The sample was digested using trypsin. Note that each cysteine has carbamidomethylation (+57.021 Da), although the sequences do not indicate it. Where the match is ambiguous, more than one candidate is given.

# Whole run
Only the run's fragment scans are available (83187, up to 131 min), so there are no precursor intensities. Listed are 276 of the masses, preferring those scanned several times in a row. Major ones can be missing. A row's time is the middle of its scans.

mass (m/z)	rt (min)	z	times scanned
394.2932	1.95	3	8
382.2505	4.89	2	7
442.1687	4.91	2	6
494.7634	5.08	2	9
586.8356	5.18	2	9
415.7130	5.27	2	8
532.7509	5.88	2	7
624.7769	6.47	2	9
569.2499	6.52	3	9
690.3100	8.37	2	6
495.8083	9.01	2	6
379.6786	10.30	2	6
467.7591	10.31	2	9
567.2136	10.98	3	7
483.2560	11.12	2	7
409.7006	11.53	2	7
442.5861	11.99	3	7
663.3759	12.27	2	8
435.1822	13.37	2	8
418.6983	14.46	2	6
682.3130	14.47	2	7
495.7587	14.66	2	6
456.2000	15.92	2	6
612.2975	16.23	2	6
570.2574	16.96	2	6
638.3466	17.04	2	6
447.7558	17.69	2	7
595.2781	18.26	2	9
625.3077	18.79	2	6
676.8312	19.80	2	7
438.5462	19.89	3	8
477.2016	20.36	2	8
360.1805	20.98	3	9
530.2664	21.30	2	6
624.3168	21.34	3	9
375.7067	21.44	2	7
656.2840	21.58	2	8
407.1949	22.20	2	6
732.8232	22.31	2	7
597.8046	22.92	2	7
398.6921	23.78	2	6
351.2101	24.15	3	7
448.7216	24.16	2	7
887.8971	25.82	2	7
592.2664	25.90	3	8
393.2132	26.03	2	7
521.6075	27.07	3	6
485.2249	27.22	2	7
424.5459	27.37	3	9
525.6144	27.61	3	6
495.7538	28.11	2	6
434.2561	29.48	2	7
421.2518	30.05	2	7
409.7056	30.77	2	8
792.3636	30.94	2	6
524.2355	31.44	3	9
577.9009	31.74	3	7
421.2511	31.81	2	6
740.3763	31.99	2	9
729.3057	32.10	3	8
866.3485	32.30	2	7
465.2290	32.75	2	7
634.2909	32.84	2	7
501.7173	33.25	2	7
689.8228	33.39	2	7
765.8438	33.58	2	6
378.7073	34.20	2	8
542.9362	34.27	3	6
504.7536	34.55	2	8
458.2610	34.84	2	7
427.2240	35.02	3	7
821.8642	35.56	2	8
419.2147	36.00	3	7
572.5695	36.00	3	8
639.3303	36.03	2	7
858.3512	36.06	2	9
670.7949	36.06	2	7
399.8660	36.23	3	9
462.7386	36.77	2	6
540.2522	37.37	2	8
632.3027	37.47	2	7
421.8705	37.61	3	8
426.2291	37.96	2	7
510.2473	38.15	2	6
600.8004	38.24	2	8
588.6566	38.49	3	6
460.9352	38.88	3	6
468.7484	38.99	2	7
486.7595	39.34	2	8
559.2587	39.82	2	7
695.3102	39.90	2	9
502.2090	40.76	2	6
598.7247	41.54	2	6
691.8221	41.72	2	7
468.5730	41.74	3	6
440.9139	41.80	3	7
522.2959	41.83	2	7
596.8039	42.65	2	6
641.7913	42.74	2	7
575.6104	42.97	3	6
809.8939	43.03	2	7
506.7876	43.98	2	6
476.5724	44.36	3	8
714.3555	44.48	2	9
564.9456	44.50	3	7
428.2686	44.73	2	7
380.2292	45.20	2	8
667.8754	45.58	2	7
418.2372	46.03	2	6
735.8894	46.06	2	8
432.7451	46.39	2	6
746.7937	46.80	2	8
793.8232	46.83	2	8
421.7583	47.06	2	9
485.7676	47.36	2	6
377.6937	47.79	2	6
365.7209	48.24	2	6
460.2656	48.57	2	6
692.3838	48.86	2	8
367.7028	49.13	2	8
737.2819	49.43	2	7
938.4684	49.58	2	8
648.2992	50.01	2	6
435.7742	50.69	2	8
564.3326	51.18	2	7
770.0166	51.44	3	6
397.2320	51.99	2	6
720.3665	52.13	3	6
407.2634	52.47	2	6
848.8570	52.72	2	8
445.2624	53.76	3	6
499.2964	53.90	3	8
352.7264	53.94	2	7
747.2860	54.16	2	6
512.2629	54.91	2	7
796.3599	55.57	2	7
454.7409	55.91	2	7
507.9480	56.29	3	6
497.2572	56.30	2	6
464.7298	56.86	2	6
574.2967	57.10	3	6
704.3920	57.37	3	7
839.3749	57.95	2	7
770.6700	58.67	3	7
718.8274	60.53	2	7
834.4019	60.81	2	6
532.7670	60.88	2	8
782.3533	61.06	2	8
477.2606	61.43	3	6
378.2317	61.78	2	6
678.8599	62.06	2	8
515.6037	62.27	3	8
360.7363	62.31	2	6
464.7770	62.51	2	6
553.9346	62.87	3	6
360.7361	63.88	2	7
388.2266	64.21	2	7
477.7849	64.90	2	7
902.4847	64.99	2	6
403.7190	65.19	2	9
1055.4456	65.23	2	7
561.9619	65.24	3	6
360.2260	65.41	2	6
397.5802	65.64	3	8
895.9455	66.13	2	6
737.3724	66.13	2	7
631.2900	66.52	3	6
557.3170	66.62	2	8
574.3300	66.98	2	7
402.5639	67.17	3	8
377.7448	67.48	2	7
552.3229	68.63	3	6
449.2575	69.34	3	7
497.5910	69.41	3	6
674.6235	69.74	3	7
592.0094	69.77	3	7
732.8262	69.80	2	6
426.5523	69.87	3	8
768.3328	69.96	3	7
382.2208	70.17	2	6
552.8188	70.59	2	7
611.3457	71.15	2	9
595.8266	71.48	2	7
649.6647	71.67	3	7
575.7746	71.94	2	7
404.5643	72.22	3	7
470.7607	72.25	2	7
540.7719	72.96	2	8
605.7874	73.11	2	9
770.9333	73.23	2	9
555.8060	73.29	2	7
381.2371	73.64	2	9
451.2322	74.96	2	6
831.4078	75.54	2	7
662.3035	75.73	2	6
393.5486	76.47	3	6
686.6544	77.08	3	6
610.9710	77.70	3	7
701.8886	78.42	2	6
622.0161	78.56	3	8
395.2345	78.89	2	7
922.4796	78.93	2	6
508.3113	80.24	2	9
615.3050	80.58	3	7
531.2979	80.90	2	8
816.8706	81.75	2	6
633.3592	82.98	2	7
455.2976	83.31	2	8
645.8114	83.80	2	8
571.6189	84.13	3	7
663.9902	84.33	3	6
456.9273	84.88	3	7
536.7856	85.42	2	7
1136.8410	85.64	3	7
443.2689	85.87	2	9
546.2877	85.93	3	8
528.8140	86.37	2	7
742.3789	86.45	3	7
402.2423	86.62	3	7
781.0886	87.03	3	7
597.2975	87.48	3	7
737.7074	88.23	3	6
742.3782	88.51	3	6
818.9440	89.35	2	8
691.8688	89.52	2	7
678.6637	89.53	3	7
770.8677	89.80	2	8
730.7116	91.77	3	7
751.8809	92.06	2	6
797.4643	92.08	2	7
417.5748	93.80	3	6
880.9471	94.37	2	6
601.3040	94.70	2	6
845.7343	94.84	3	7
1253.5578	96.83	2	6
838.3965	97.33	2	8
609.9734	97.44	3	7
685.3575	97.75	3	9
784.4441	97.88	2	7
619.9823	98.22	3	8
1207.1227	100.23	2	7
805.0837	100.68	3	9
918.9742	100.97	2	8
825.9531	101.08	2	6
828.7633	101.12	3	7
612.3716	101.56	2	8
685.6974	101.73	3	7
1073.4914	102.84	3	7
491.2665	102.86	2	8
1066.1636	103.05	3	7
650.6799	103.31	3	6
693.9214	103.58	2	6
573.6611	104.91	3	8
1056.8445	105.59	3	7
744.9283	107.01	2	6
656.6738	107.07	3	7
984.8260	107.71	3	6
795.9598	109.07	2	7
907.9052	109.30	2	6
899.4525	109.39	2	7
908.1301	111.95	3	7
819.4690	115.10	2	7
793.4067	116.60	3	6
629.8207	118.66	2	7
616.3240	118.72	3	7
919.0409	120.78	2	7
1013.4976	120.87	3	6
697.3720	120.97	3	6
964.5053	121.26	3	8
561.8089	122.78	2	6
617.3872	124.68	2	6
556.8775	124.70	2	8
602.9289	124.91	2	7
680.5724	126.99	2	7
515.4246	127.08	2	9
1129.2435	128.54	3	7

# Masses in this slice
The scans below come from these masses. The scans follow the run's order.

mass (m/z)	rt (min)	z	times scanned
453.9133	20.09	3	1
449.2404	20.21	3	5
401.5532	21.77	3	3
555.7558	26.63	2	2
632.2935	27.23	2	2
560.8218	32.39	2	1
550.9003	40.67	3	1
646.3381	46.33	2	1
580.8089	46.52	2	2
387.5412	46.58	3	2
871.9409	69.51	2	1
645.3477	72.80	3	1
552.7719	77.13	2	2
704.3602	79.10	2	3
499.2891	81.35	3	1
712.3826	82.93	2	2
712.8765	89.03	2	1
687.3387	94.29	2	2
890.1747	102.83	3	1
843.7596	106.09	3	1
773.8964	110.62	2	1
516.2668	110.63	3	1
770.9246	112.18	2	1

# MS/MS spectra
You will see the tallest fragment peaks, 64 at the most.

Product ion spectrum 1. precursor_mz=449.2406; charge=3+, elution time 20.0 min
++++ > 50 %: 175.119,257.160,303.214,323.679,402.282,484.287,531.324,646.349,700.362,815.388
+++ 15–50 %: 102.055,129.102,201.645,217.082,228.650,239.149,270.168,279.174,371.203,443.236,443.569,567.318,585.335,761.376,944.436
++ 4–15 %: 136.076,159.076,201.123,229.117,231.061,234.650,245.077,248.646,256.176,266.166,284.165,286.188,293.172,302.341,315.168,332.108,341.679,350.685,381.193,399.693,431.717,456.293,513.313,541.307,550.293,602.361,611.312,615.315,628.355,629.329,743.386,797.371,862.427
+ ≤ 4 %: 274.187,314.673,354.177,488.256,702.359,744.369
Possible sequences:
  VRDLTDDEVKR (0.99)
Labelled peaks: y1 +R = 175.12, y2 +K = 303.21, y3 +V = 402.28, y3++ = 201.65, y4 +E = 531.32, y4++ = 266.17, y5 +D = 646.35, y5++ = 323.68, y6 +D = 761.38, y6++ = 381.19, y7 +T = 862.43, y7++ = 431.72, y8++ +L = 488.26, b2 +VR = 256.18, b3 +D = 371.20, b4 +L = 484.29, b5 +T = 585.34, b5++ = 293.17, b6 +D = 700.36, b6++ = 350.69, b7 +D = 815.39, b8 +E = 944.44, y2-NH3 = 286.19, y4-H2O = 513.31, y4-H2O++ = 257.16, y5-NH3 = 629.33, y5-H2O++ = 314.67, y5-NH3++ = 315.17, y10-NH3++ = 615.32, b2-NH3 = 239.15, b3-NH3 = 354.18, b5-H2O++ = 284.17, b6-H2O++ = 341.68, b7-H2O = 797.37, a4 = 456.29, prec-H2O+++ = 443.24, prec-NH3+++ = 443.57, int DL-CO = 201.12, int TD = 217.08, int DL = 229.12, int DD = 231.06, int DE = 245.08, int TDD = 332.11, E immonium = 102.06

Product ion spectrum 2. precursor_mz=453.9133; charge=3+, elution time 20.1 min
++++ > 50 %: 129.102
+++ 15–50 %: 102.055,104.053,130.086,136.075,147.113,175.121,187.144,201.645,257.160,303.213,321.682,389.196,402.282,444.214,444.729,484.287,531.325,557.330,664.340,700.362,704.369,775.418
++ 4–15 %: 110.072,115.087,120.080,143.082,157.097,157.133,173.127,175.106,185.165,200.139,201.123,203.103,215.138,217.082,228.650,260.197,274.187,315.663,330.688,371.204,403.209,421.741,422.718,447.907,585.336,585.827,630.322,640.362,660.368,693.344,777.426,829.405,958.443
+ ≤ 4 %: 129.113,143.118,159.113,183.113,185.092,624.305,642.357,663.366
Possible sequences: no confident match

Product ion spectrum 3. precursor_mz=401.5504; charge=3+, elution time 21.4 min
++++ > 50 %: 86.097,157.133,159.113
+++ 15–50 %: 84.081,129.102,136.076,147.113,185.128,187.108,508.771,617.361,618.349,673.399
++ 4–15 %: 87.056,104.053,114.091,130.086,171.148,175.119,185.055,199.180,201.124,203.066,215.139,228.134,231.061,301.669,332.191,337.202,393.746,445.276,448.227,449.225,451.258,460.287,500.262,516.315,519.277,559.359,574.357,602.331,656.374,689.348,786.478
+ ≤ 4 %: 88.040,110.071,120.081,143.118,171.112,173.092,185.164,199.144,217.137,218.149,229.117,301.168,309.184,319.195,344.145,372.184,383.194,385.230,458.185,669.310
Possible sequences:
  SVDDINVKGQK (0.99)
Labelled peaks: y1 +K = 147.11, y3 +GQ = 332.19, y4 +K = 460.29, y5 +V = 559.36, y6 +N = 673.40, y6++ = 337.20, y7 +I = 786.48, y7++ = 393.75, y8++ +D = 451.26, y9++ +D = 508.77, b2 +SV = 187.11, y1-H2O = 129.10, y1-NH3 = 130.09, y6-NH3 = 656.37, y7-NH3++ = 385.23, y9-NH3++ = 500.26, a2 = 159.11, int DI-CO = 201.12, int DD-CO = 203.07, int IN = 228.13, int DI = 229.12, int DD = 231.06, int DDI = 344.15, int DDIN = 458.19, K-NH3 immonium = 84.08, L/I immonium = 86.10, N immonium = 87.06, D immonium = 88.04

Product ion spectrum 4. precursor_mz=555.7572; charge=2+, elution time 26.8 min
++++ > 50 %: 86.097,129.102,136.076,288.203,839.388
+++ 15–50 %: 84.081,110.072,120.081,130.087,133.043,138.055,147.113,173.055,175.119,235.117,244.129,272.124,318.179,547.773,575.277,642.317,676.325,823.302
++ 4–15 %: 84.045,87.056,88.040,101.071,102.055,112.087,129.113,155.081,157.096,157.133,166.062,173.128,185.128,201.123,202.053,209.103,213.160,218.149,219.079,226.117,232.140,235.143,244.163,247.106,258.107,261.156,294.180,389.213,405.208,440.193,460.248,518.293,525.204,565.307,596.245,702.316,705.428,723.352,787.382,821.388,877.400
Possible sequences:
  DGVYTDAAGNK (0.99)
Labelled peaks: y1 +K = 147.11, y2 +N = 261.16, y3 +G = 318.18, y4 +A = 389.21, y5 +A = 460.25, y6 +D = 575.28, y7 +T = 676.33, y8 +Y = 839.39, b2 +DG = 173.06, b3 +V = 272.12, y1-H2O = 129.10, y1-NH3 = 130.09, a1 = 88.04, a3 = 244.13, int DAA = 258.11, K-NH3 immonium = 84.08, N immonium = 87.06, Y immonium = 136.08

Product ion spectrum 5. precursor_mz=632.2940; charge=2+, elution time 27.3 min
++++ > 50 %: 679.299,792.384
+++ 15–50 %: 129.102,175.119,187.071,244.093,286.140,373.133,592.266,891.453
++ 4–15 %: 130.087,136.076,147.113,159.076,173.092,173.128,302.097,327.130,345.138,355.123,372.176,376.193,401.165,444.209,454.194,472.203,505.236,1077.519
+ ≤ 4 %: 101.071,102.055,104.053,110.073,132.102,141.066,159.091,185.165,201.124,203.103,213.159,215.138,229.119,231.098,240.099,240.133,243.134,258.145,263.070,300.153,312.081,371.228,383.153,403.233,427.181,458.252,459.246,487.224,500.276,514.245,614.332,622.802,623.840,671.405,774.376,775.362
Possible sequences:
  ADGEVLSSESNR (0.99)
Labelled peaks: y1 +R = 175.12, y3 +SN = 376.19, y4 +E = 505.24, y5 +S = 592.27, y6 +S = 679.30, y7 +L = 792.38, y8 +V = 891.45, y10 +GE = 1077.52, b2 +AD = 187.07, b3 +G = 244.09, b4 +E = 373.13, b5 +V = 472.20, y4-H2O = 487.22, y7-H2O = 774.38, y7-NH3 = 775.36, b4-H2O = 355.12, b5-H2O = 454.19, a2 = 159.08, a4 = 345.14, a5 = 444.21, int LS-CO = 173.13, int VL-CO = 185.17, int LS = 201.12, int VL = 213.16, int EV = 229.12, int GEV = 286.14, int DGE = 302.10, int DGEV = 401.17, E immonium = 102.06

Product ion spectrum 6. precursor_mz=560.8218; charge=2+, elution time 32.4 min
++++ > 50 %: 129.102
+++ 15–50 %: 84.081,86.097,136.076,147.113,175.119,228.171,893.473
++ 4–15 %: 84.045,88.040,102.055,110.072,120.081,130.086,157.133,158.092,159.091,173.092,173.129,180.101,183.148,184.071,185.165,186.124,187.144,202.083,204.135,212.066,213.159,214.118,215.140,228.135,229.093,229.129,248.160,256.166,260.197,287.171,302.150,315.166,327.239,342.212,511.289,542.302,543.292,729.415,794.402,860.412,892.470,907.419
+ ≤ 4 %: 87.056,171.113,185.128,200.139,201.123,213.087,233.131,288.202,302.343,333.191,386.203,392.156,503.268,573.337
Possible sequences:
  VKVGNEFVTK (0.98)
Labelled peaks: y1 +K = 147.11, y2 +T = 248.16, y7 = 794.40, y8 +V = 893.47, y9++ +K = 511.29, b2 +VK = 228.17, b3 +V = 327.24, y1-H2O = 129.10, y1-NH3 = 130.09, E-H2O immonium = 84.05, K-NH3 immonium = 84.08, N immonium = 87.06, E immonium = 102.06, F immonium = 120.08

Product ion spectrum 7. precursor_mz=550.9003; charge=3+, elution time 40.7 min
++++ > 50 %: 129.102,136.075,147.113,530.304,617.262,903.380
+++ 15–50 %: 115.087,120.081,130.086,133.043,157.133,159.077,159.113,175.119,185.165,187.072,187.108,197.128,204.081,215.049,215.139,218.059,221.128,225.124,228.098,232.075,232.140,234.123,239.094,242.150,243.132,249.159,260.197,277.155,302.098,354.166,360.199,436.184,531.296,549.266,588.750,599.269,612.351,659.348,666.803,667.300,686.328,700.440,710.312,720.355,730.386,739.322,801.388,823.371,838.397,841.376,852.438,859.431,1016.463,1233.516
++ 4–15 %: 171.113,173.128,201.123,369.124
Possible sequences:
  ACSVGCIGCHLCEK (0.99)
Labelled peaks: y1 +K = 147.11, y3 +CE = 436.18, y4 +L = 549.27, y5 +H = 686.33, y7 +GC = 903.38, y8 +I = 1016.46, y9++ +C = 588.75, y10 +G = 1233.52, y10++ = 617.26, y12++ +SV = 710.31, b2 +AC = 232.08, y1-H2O = 129.10, y1-NH3 = 130.09, a2 = 204.08, C(cam) immonium = 133.04

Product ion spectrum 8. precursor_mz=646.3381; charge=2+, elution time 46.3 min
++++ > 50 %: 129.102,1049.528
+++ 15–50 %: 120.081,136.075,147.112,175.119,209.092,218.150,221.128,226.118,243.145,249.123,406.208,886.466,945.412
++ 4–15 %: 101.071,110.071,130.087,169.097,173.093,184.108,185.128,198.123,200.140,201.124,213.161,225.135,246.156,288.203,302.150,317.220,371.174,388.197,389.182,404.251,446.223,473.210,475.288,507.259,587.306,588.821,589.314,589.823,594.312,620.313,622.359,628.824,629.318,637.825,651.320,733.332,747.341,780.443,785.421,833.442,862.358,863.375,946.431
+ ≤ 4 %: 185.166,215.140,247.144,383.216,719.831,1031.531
Possible sequences:
  NKYTYFASVAK (0.99)
Labelled peaks: y1 +K = 147.11, y2 +A = 218.15, y3 +V = 317.22, y4 +S = 404.25, y5 +A = 475.29, y6 +F = 622.36, y7 +Y = 785.42, y8 +T = 886.47, y9 +Y = 1049.53, y10++ +K = 589.31, b2 +NK = 243.15, b3 +Y = 406.21, b4 +T = 507.26, y1-H2O = 129.10, y1-NH3 = 130.09, y2-H2O = 200.14, y2-NH3 = 201.12, y9-H2O = 1031.53, b2-H2O = 225.14, b2-NH3 = 226.12, b3-H2O = 388.20, b3-NH3 = 389.18, prec-NH3++ = 637.83, F immonium = 120.08, Y immonium = 136.08

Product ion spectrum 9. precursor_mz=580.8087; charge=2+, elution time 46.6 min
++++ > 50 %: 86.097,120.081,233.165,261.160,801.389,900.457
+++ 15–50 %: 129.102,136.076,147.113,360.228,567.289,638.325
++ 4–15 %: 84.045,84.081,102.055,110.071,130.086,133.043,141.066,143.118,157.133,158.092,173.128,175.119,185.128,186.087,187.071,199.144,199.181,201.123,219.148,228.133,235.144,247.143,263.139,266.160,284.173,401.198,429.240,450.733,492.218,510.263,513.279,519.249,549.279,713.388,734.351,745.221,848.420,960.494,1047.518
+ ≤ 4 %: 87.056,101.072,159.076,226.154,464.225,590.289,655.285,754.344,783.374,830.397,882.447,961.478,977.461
Possible sequences:
  LFVYAGPEHK (0.99)
Labelled peaks: y1 +K = 147.11, y2 +H = 284.17, y4 +PE = 510.26, y5 +G = 567.29, y6 +A = 638.33, y7 +Y = 801.39, y7++ = 401.20, y8 +V = 900.46, y8++ = 450.73, y9 +F = 1047.52, b2 +LF = 261.16, b3 +V = 360.23, y1-H2O = 129.10, y1-NH3 = 130.09, y2-H2O = 266.16, y5-H2O = 549.28, y7-H2O = 783.37, y8-H2O = 882.45, a2 = 233.17, int FV-CO = 219.15, int VY-CO = 235.14, int FV = 247.14, int VY = 263.14, E-H2O immonium = 84.05, K-NH3 immonium = 84.08, L/I immonium = 86.10, E immonium = 102.06, H immonium = 110.07, F immonium = 120.08, Y immonium = 136.08

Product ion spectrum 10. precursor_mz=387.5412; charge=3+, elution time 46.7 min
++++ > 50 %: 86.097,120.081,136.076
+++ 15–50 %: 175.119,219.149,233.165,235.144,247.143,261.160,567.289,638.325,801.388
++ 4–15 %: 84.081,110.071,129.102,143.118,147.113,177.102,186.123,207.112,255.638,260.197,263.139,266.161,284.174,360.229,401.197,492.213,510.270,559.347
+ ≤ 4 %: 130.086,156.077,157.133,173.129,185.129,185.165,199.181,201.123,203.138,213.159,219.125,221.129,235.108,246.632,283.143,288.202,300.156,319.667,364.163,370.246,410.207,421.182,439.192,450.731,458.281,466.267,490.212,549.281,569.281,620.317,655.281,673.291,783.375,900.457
The same neutral mass as scan 9, at another charge and at about the same time. Shared peaks include scan 9's y2, y4, y5, y6, y7, y7++, y8 and y8++.
Possible sequences:
  LFVYAGPEHK (0.99)
Labelled peaks: y1 +K = 147.11, y2 +H = 284.17, y3++ +E = 207.11, y4 +P = 510.27, y4++ = 255.64, y5 +G = 567.29, y6 +A = 638.33, y6++ = 319.67, y7 +Y = 801.39, y7++ = 401.20, y8 +V = 900.46, y8++ = 450.73, b2 +LF = 261.16, b3 +V = 360.23, y1-H2O = 129.10, y1-NH3 = 130.09, y2-H2O = 266.16, y4-H2O++ = 246.63, y5-H2O = 549.28, y6-H2O = 620.32, y7-H2O = 783.38, a2 = 233.17, int FV-CO = 219.15, int YA = 235.11, int VY-CO = 235.14, int FV = 247.14, int VY = 263.14, int PEH = 364.16, int FVY = 410.21, int GPEH = 421.18, K-NH3 immonium = 84.08, L/I immonium = 86.10, H immonium = 110.07, F immonium = 120.08, Y immonium = 136.08

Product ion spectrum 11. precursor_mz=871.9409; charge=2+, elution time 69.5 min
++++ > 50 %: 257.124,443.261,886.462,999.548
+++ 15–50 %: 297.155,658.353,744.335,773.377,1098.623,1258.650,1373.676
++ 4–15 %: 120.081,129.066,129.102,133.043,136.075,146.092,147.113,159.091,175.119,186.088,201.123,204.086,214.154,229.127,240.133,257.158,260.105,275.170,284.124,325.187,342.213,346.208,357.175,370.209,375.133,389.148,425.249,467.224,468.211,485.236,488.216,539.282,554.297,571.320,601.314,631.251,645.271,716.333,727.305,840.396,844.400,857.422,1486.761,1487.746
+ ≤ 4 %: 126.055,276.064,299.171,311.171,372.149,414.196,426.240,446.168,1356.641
Possible sequences:
  AGQIDCVIIDSQPAQK (0.99)
Labelled peaks: y1 +K = 147.11, y2 +Q = 275.17, y3 +A = 346.21, y4 +P = 443.26, y5 +Q = 571.32, y6 +S = 658.35, y7 +D = 773.38, y8 +I = 886.46, y9 +I = 999.55, y10 +V = 1098.62, y11 +C = 1258.65, y12 +D = 1373.68, y13 +I = 1486.76, b2 +AG = 129.07, b3 +Q = 257.12, b4 +I = 370.21, b5 +D = 485.24, b6 +C = 645.27, b7 +V = 744.34, b8 +I = 857.42, y1-H2O = 129.10, y4-H2O = 425.25, y4-NH3 = 426.24, y5-NH3 = 554.30, y12-NH3 = 1356.64, b5-H2O = 467.22, b5-NH3 = 468.21, b7-NH3 = 727.31, b8-NH3 = 840.40, a3 = 229.13, a4 = 342.21, int GQ = 186.09, int CV = 260.11, int DC = 276.06, int QPA = 297.16, int GQI = 299.17, int QID = 357.18, int DCV = 375.13, int IDC = 389.15, int GQID = 414.20, int IDCV = 488.22, C(cam) immonium = 133.04

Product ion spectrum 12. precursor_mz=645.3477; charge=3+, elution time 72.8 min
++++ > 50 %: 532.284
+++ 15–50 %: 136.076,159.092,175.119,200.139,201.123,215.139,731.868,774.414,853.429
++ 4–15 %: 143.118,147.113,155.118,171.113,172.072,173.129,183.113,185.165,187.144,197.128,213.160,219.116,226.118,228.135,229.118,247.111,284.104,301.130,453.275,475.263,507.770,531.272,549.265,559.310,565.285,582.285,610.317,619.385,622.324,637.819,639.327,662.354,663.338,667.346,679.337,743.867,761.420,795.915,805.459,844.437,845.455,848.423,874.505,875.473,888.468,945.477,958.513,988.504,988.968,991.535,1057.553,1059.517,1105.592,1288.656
Possible sequences:
  AKAYDIVLNGNEIGGGSVR at M+1 (0.99)
Labelled peaks: y1 +R = 175.12, y5 = 475.26, y6 +G = 532.28, y8 +EI = 774.41, y10 +GN = 945.48, y11 +N = 1059.52, b2 +AK = 200.14, b5 +AYD = 549.27, b6 +I = 662.35, b7 +V = 761.42, b8 +L = 874.51, b12 = 1288.66, b2-NH3 = 183.11, int IG-CO = 143.12, int IG = 171.11, int NG = 172.07, int IV-CO = 185.17, int DI-CO = 201.12, int IV = 213.16, int LN = 228.14, int DI = 229.12, Y immonium = 136.08

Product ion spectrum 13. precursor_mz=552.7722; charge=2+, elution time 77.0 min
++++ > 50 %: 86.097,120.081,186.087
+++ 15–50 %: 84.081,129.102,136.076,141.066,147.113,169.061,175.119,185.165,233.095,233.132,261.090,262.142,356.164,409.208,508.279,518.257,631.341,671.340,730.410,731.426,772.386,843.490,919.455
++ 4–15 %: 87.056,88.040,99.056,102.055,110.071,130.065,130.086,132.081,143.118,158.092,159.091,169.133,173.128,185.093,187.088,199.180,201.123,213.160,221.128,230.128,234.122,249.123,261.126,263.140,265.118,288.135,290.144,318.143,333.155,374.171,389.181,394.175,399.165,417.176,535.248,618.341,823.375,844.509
Possible sequences:
  ANFTYVFDK (0.99)
Labelled peaks: y1 +K = 147.11, y2 +D = 262.14, y3 +F = 409.21, y4 +V = 508.28, y5 +Y = 671.34, y6 +T = 772.39, y7 +F = 919.46, b2 +AN = 186.09, b3 +F = 333.16, y1-H2O = 129.10, y1-NH3 = 130.09, b2-NH3 = 169.06, b4-NH3 = 417.18, a2 = 158.09, K-NH3 immonium = 84.08, N immonium = 87.06, D immonium = 88.04, F immonium = 120.08, Y immonium = 136.08

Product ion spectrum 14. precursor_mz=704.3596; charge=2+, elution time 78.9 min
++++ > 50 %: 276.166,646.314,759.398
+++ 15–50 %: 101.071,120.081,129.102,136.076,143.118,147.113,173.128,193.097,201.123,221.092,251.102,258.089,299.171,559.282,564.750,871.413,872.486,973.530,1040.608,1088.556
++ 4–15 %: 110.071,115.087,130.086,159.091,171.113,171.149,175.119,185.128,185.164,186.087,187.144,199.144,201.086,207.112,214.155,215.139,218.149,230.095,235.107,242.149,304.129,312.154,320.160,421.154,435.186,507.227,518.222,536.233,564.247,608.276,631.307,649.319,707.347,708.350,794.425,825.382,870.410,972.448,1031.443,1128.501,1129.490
Possible sequences: unknown

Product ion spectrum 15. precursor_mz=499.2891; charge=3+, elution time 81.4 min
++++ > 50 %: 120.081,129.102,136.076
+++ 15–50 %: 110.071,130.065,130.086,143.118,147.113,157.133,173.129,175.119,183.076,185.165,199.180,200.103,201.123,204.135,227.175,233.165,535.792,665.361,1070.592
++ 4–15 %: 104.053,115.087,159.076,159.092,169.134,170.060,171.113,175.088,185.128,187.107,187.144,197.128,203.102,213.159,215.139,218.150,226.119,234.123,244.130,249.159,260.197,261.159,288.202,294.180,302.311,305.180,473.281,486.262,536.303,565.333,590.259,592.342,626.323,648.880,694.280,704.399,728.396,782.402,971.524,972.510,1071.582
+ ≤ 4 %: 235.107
Possible sequences:
  AQIIVDKYFLTGK (0.99)
Labelled peaks: y1 +K = 147.11, y2 +G = 204.14, y3 +T = 305.18, y5 +FL = 565.33, y6 +Y = 728.40, y8 +DK = 971.52, y8++ = 486.26, y9 +V = 1070.59, y9++ = 535.79, y10++ +I = 592.34, y11++ +I = 648.88, b2 +AQ = 200.10, y1-H2O = 129.10, y1-NH3 = 130.09, y2-NH3 = 187.11, y4-NH3++ = 201.12, y12-NH3++ = 704.40, b2-NH3 = 183.08, int TG = 159.08, int IV-CO = 185.17, int LT-CO = 187.14, int LT-H2O = 197.13, int II-CO = 199.18, int IV = 213.16, int LT = 215.14, int II = 227.18, int FL-CO = 233.17, int DK = 244.13, int FL = 261.16, F immonium = 120.08, Y immonium = 136.08

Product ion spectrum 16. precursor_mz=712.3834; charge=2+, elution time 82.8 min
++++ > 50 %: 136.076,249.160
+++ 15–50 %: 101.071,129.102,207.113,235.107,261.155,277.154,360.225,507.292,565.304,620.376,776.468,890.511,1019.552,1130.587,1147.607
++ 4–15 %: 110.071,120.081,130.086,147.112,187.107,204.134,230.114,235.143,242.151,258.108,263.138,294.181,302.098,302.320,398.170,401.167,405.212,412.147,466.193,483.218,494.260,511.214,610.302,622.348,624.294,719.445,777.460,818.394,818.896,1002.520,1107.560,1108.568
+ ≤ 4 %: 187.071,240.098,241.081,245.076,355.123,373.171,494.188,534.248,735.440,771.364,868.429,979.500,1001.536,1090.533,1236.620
Possible sequences:
  YLQENGVLFVGGK (0.99)
Labelled peaks: y1 +K = 147.11, y2 +G = 204.13, y3 +G = 261.16, y4 +V = 360.23, y5 +F = 507.29, y6 +L = 620.38, y7 +V = 719.45, y8 +G = 776.47, y9 +N = 890.51, y10 +E = 1019.55, y11 +Q = 1147.61, b2 +YL = 277.15, b3 +Q = 405.21, y1-H2O = 129.10, y1-NH3 = 130.09, y2-NH3 = 187.11, y10-H2O = 1001.54, y10-NH3 = 1002.52, y11-NH3 = 1130.59, y11-H2O++ = 565.30, a2 = 249.16, int QE-CO = 230.11, int QE-H2O = 240.10, int LQ = 242.15, int QE = 258.11, Q immonium = 101.07, F immonium = 120.08, Y immonium = 136.08

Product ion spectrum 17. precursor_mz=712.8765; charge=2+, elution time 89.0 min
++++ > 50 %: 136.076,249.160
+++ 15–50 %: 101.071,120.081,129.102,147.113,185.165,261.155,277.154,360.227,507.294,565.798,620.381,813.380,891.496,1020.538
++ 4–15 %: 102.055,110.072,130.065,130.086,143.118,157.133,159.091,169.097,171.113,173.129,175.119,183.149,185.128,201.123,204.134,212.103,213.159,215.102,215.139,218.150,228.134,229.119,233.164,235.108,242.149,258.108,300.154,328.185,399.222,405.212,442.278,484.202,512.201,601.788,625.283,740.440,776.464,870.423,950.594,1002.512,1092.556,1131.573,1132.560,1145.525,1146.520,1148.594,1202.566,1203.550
Relative to scan 16, the neutral mass is about 0.99 Da heavier. Shared peaks include scan 16's b3, y1, y2, y3, y4, y5, y6 and y8. Shifted by that mass: that scan's y9 to 891.50, y10 to 1020.54, y11 to 1148.59.
Possible sequences:
  YLQEN(deam)GVLFVGGK (0.99)
Labelled peaks: y1 +K = 147.11, y2 +G = 204.13, y3 +G = 261.16, y4 +V = 360.23, y5 +F = 507.29, y6 +L = 620.38, y8 +GV = 776.46, y9 +N(deam) = 891.50, y10 +E = 1020.54, y11 +Q = 1148.59, b2 +YL = 277.15, b3 +Q = 405.21, y1-H2O = 129.10, y1-NH3 = 130.09, y10-H2O = 1002.51, y11-NH3 = 1131.57, y11-H2O++ = 565.80, a2 = 249.16, int VL-CO = 185.17, int VL = 213.16, int LQ = 242.15, int QE = 258.11, Q immonium = 101.07, E immonium = 102.06, F immonium = 120.08, Y immonium = 136.08

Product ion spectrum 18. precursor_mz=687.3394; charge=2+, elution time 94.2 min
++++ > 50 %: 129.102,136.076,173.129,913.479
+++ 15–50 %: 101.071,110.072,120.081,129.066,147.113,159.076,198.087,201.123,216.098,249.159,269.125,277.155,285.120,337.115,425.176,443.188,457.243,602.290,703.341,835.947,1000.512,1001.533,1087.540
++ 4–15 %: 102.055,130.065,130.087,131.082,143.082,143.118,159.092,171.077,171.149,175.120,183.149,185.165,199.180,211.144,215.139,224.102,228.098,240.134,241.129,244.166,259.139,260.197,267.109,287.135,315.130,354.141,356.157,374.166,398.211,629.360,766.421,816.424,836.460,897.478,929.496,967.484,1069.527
Possible sequences:
  GASASSPLTGFLHE (0.99)
Labelled peaks: y2 +HE = 285.12, y5 +GFL = 602.29, y6 +T = 703.34, y7 +L = 816.42, y8 +P = 913.48, y8++ = 457.24, y9 +S = 1000.51, y10 +S = 1087.54, b2 +GA = 129.07, b3 +S = 216.10, b4 +A = 287.14, b5 +S = 374.17, y2-H2O = 267.11, y10-H2O = 1069.53, b3-H2O = 198.09, b4-H2O = 269.13, b5-H2O = 356.16, b6-H2O = 443.19, a2 = 101.07, a4 = 259.14, int AS-CO = 131.08, int AS = 159.08, int PL-CO = 183.15, int PL = 211.14, int LT = 215.14, E immonium = 102.06, H immonium = 110.07, F immonium = 120.08

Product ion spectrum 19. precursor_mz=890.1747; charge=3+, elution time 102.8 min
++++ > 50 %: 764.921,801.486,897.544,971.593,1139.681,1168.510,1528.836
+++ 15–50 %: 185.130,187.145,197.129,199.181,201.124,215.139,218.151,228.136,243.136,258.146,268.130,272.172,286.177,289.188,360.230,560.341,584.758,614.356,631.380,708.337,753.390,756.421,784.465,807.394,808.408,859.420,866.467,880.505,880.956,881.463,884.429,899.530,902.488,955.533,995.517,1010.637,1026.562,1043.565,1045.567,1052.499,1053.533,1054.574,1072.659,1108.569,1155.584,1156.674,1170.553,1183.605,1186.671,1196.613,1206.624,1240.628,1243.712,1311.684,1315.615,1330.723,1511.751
Possible sequences:
  GILKEGSVIIEPTSGNTGIGLASIAAAK at M+1 (0.50)
  GLLKEGSVIIEPTSGNTGIGLASIAAAK at M+1 (0.50)
I/L variants: identical fragment masses.
Labelled peaks, assuming the first: y2 +AK = 218.15, y3 +A = 289.19, y4 +A = 360.23, y6 +SI = 560.34, y7 +A = 631.38, y9 +GL = 801.49, y11 +GI = 971.59, y13 +NT = 1186.67, y14 +G = 1243.71, y15 +S = 1330.72, y17 +PT = 1528.84, y17++ = 764.92, b8 = 784.47, b9 +I = 897.54, b10 +I = 1010.64, b11 +E = 1139.68, b22++ = 1054.57, y2-NH3 = 201.12, y7-NH3 = 614.36, y17-NH3++ = 756.42, y22-H2O++ = 1026.56, b9-NH3 = 880.51, b22-H2O++ = 1045.57, int LA = 185.13, int IE-CO = 215.14, int GIG = 228.14, int IE = 243.14, int KE = 258.15

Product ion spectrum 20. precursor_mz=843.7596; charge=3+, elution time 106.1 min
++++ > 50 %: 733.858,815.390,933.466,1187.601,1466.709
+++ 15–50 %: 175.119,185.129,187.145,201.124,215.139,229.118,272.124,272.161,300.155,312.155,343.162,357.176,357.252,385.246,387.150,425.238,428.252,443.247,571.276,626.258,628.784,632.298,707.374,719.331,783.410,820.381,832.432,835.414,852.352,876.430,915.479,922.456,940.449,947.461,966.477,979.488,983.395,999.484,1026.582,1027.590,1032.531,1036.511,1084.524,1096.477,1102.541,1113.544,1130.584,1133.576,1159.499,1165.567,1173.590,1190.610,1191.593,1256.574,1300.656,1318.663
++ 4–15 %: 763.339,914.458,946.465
Possible sequences:
  ALDGVDLTLYPGEVHALMGENGAGK at M+2 (0.99)
Labelled peaks: y7 = 632.30, y8 +M = 763.34, y9 +L = 876.43, y10 +A = 947.46, y11 +H = 1084.52, y15 = 1466.71, y15++ = 733.86, y16++ +Y = 815.39, y18++ +TL = 922.46, y20++ +DL = 1036.51, b2 +AL = 185.13, b3 +D = 300.16, b4 +G = 357.18, b6 +VD = 571.28, y12-H2O = 1165.57, a3 = 272.16, int DGV = 272.12, int DGVD = 387.15, int DLTL = 443.25

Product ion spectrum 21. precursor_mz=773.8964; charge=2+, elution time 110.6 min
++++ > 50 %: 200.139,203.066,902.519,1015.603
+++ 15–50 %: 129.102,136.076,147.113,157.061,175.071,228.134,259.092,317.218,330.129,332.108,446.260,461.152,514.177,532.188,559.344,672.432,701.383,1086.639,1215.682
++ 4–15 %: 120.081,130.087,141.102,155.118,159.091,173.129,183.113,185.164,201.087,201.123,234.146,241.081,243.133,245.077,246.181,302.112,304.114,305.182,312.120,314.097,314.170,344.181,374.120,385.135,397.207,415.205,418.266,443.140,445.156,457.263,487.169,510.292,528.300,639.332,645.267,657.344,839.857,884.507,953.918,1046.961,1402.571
Possible sequences:
  SDEEAIETILEAVK (0.99)
Labelled peaks: y1 +K = 147.11, y2 +V = 246.18, y3 +A = 317.22, y4 +E = 446.26, y5 +L = 559.34, y6 +I = 672.43, y8 +ET = 902.52, y9 +I = 1015.60, y10 +A = 1086.64, y11 +E = 1215.68, b2 +SD = 203.07, b3 +E = 332.11, b4 +E = 461.15, b5 +A = 532.19, b6 +I = 645.27, y1-H2O = 129.10, y1-NH3 = 130.09, y8-H2O = 884.51, b3-H2O = 314.10, b4-H2O = 443.14, b5-H2O = 514.18, a2 = 175.07, a3 = 304.11, int EA = 201.09, int EE-H2O = 241.08, int IE = 243.13, int DE = 245.08, int EE = 259.09, int EEA-H2O = 312.12, int EAI = 314.17, int EEA = 330.13, int IET = 344.18, int DEE = 374.12, int DEEA = 445.16, int IETI = 457.26

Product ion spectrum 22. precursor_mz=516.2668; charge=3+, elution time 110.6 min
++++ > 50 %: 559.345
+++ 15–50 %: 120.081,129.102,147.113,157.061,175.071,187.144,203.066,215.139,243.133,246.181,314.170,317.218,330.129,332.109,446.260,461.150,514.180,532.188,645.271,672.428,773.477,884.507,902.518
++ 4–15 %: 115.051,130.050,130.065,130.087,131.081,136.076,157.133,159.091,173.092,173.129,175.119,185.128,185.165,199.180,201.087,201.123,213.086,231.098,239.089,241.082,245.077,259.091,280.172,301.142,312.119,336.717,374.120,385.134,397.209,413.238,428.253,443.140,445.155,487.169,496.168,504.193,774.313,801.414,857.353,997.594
The same neutral mass as scan 21, at another charge and at about the same time. The peaks in common include that scan's b6, y1, y2, y3, y4, y5, y6 and y8.
Possible sequences:
  SDEEAIETILEAVK (0.99)
Labelled peaks: y1 +K = 147.11, y2 +V = 246.18, y3 +A = 317.22, y4 +E = 446.26, y5 +L = 559.35, y5++ = 280.17, y6 +I = 672.43, y6++ = 336.72, y7 +T = 773.48, y8 +E = 902.52, b2 +SD = 203.07, b3 +E = 332.11, b4 +E = 461.15, b5 +A = 532.19, b6 +I = 645.27, b7 +E = 774.31, y1-H2O = 129.10, y1-NH3 = 130.09, y4-H2O = 428.25, y8-H2O = 884.51, y9-H2O = 997.59, b4-H2O = 443.14, b5-H2O = 514.18, b8-H2O = 857.35, a2 = 175.07, a5 = 504.19, int AI-CO = 157.13, int EA-CO = 173.09, int AI = 185.13, int TI-CO = 187.14, int EA = 201.09, int ET-H2O = 213.09, int TI = 215.14, int ET = 231.10, int EE-H2O = 241.08, int IE = 243.13, int DE = 245.08, int EE = 259.09, int EEA-H2O = 312.12, int EAI = 314.17, int EEA = 330.13, int DEE = 374.12, int LEAV = 413.24, int DEEA = 445.16

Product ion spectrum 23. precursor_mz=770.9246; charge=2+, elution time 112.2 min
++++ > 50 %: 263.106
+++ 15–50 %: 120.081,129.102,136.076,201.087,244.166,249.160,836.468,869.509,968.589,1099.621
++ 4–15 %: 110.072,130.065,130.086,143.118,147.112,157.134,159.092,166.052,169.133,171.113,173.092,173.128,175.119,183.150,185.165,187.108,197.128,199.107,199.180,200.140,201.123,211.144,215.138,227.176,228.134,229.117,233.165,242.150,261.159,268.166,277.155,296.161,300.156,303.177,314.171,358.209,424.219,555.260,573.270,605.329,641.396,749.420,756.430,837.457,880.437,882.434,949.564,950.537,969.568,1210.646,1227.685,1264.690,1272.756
Possible sequences:
  EAIQMVLDALVNPK (0.99)
Labelled peaks: y1 +K = 147.11, y2 +P = 244.17, y3 +N = 358.21, y6 +ALV = 641.40, y7 +D = 756.43, y8 +L = 869.51, y10 +MV = 1099.62, y11 +Q = 1227.69, b2 +EA = 201.09, b3 +I = 314.17, b5 +QM = 573.27, y1-H2O = 129.10, y1-NH3 = 130.09, y11-NH3 = 1210.65, b3-H2O = 296.16, b4-H2O = 424.22, b5-H2O = 555.26, b8-H2O = 882.43, a2 = 173.09, int LDA = 300.16

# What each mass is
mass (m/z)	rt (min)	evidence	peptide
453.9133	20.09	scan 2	not assigned
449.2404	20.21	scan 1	VRDLTDDEVKR
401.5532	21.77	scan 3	SVDDINVKGQK
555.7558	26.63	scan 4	DGVYTDAAGNK
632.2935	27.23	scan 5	ADGEVLSSESNR
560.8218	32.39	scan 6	VKVGNEFVTK
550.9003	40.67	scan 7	ACSVGCIGCHLCEK
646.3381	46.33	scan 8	NKYTYFASVAK
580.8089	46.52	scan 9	LFVYAGPEHK
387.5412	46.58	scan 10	LFVYAGPEHK
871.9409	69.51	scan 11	AGQIDCVIIDSQPAQK
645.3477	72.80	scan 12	AKAYDIVLNGNEIGGGSVR at M+1
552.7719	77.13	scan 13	ANFTYVFDK
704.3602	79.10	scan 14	not assigned
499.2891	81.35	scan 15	AQIIVDKYFLTGK
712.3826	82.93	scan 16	YLQENGVLFVGGK
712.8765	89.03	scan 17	YLQEN(deam)GVLFVGGK
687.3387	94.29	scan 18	GASASSPLTGFLHE
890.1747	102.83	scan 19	GILKEGSVIIEPTSGNTGIGLASIAAAK at M+1 (I or L uncertain)
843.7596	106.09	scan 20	ALDGVDLTLYPGEVHALMGENGAGK at M+2
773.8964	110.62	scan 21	SDEEAIETILEAVK
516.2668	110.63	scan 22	SDEEAIETILEAVK
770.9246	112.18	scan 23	EAIQMVLDALVNPK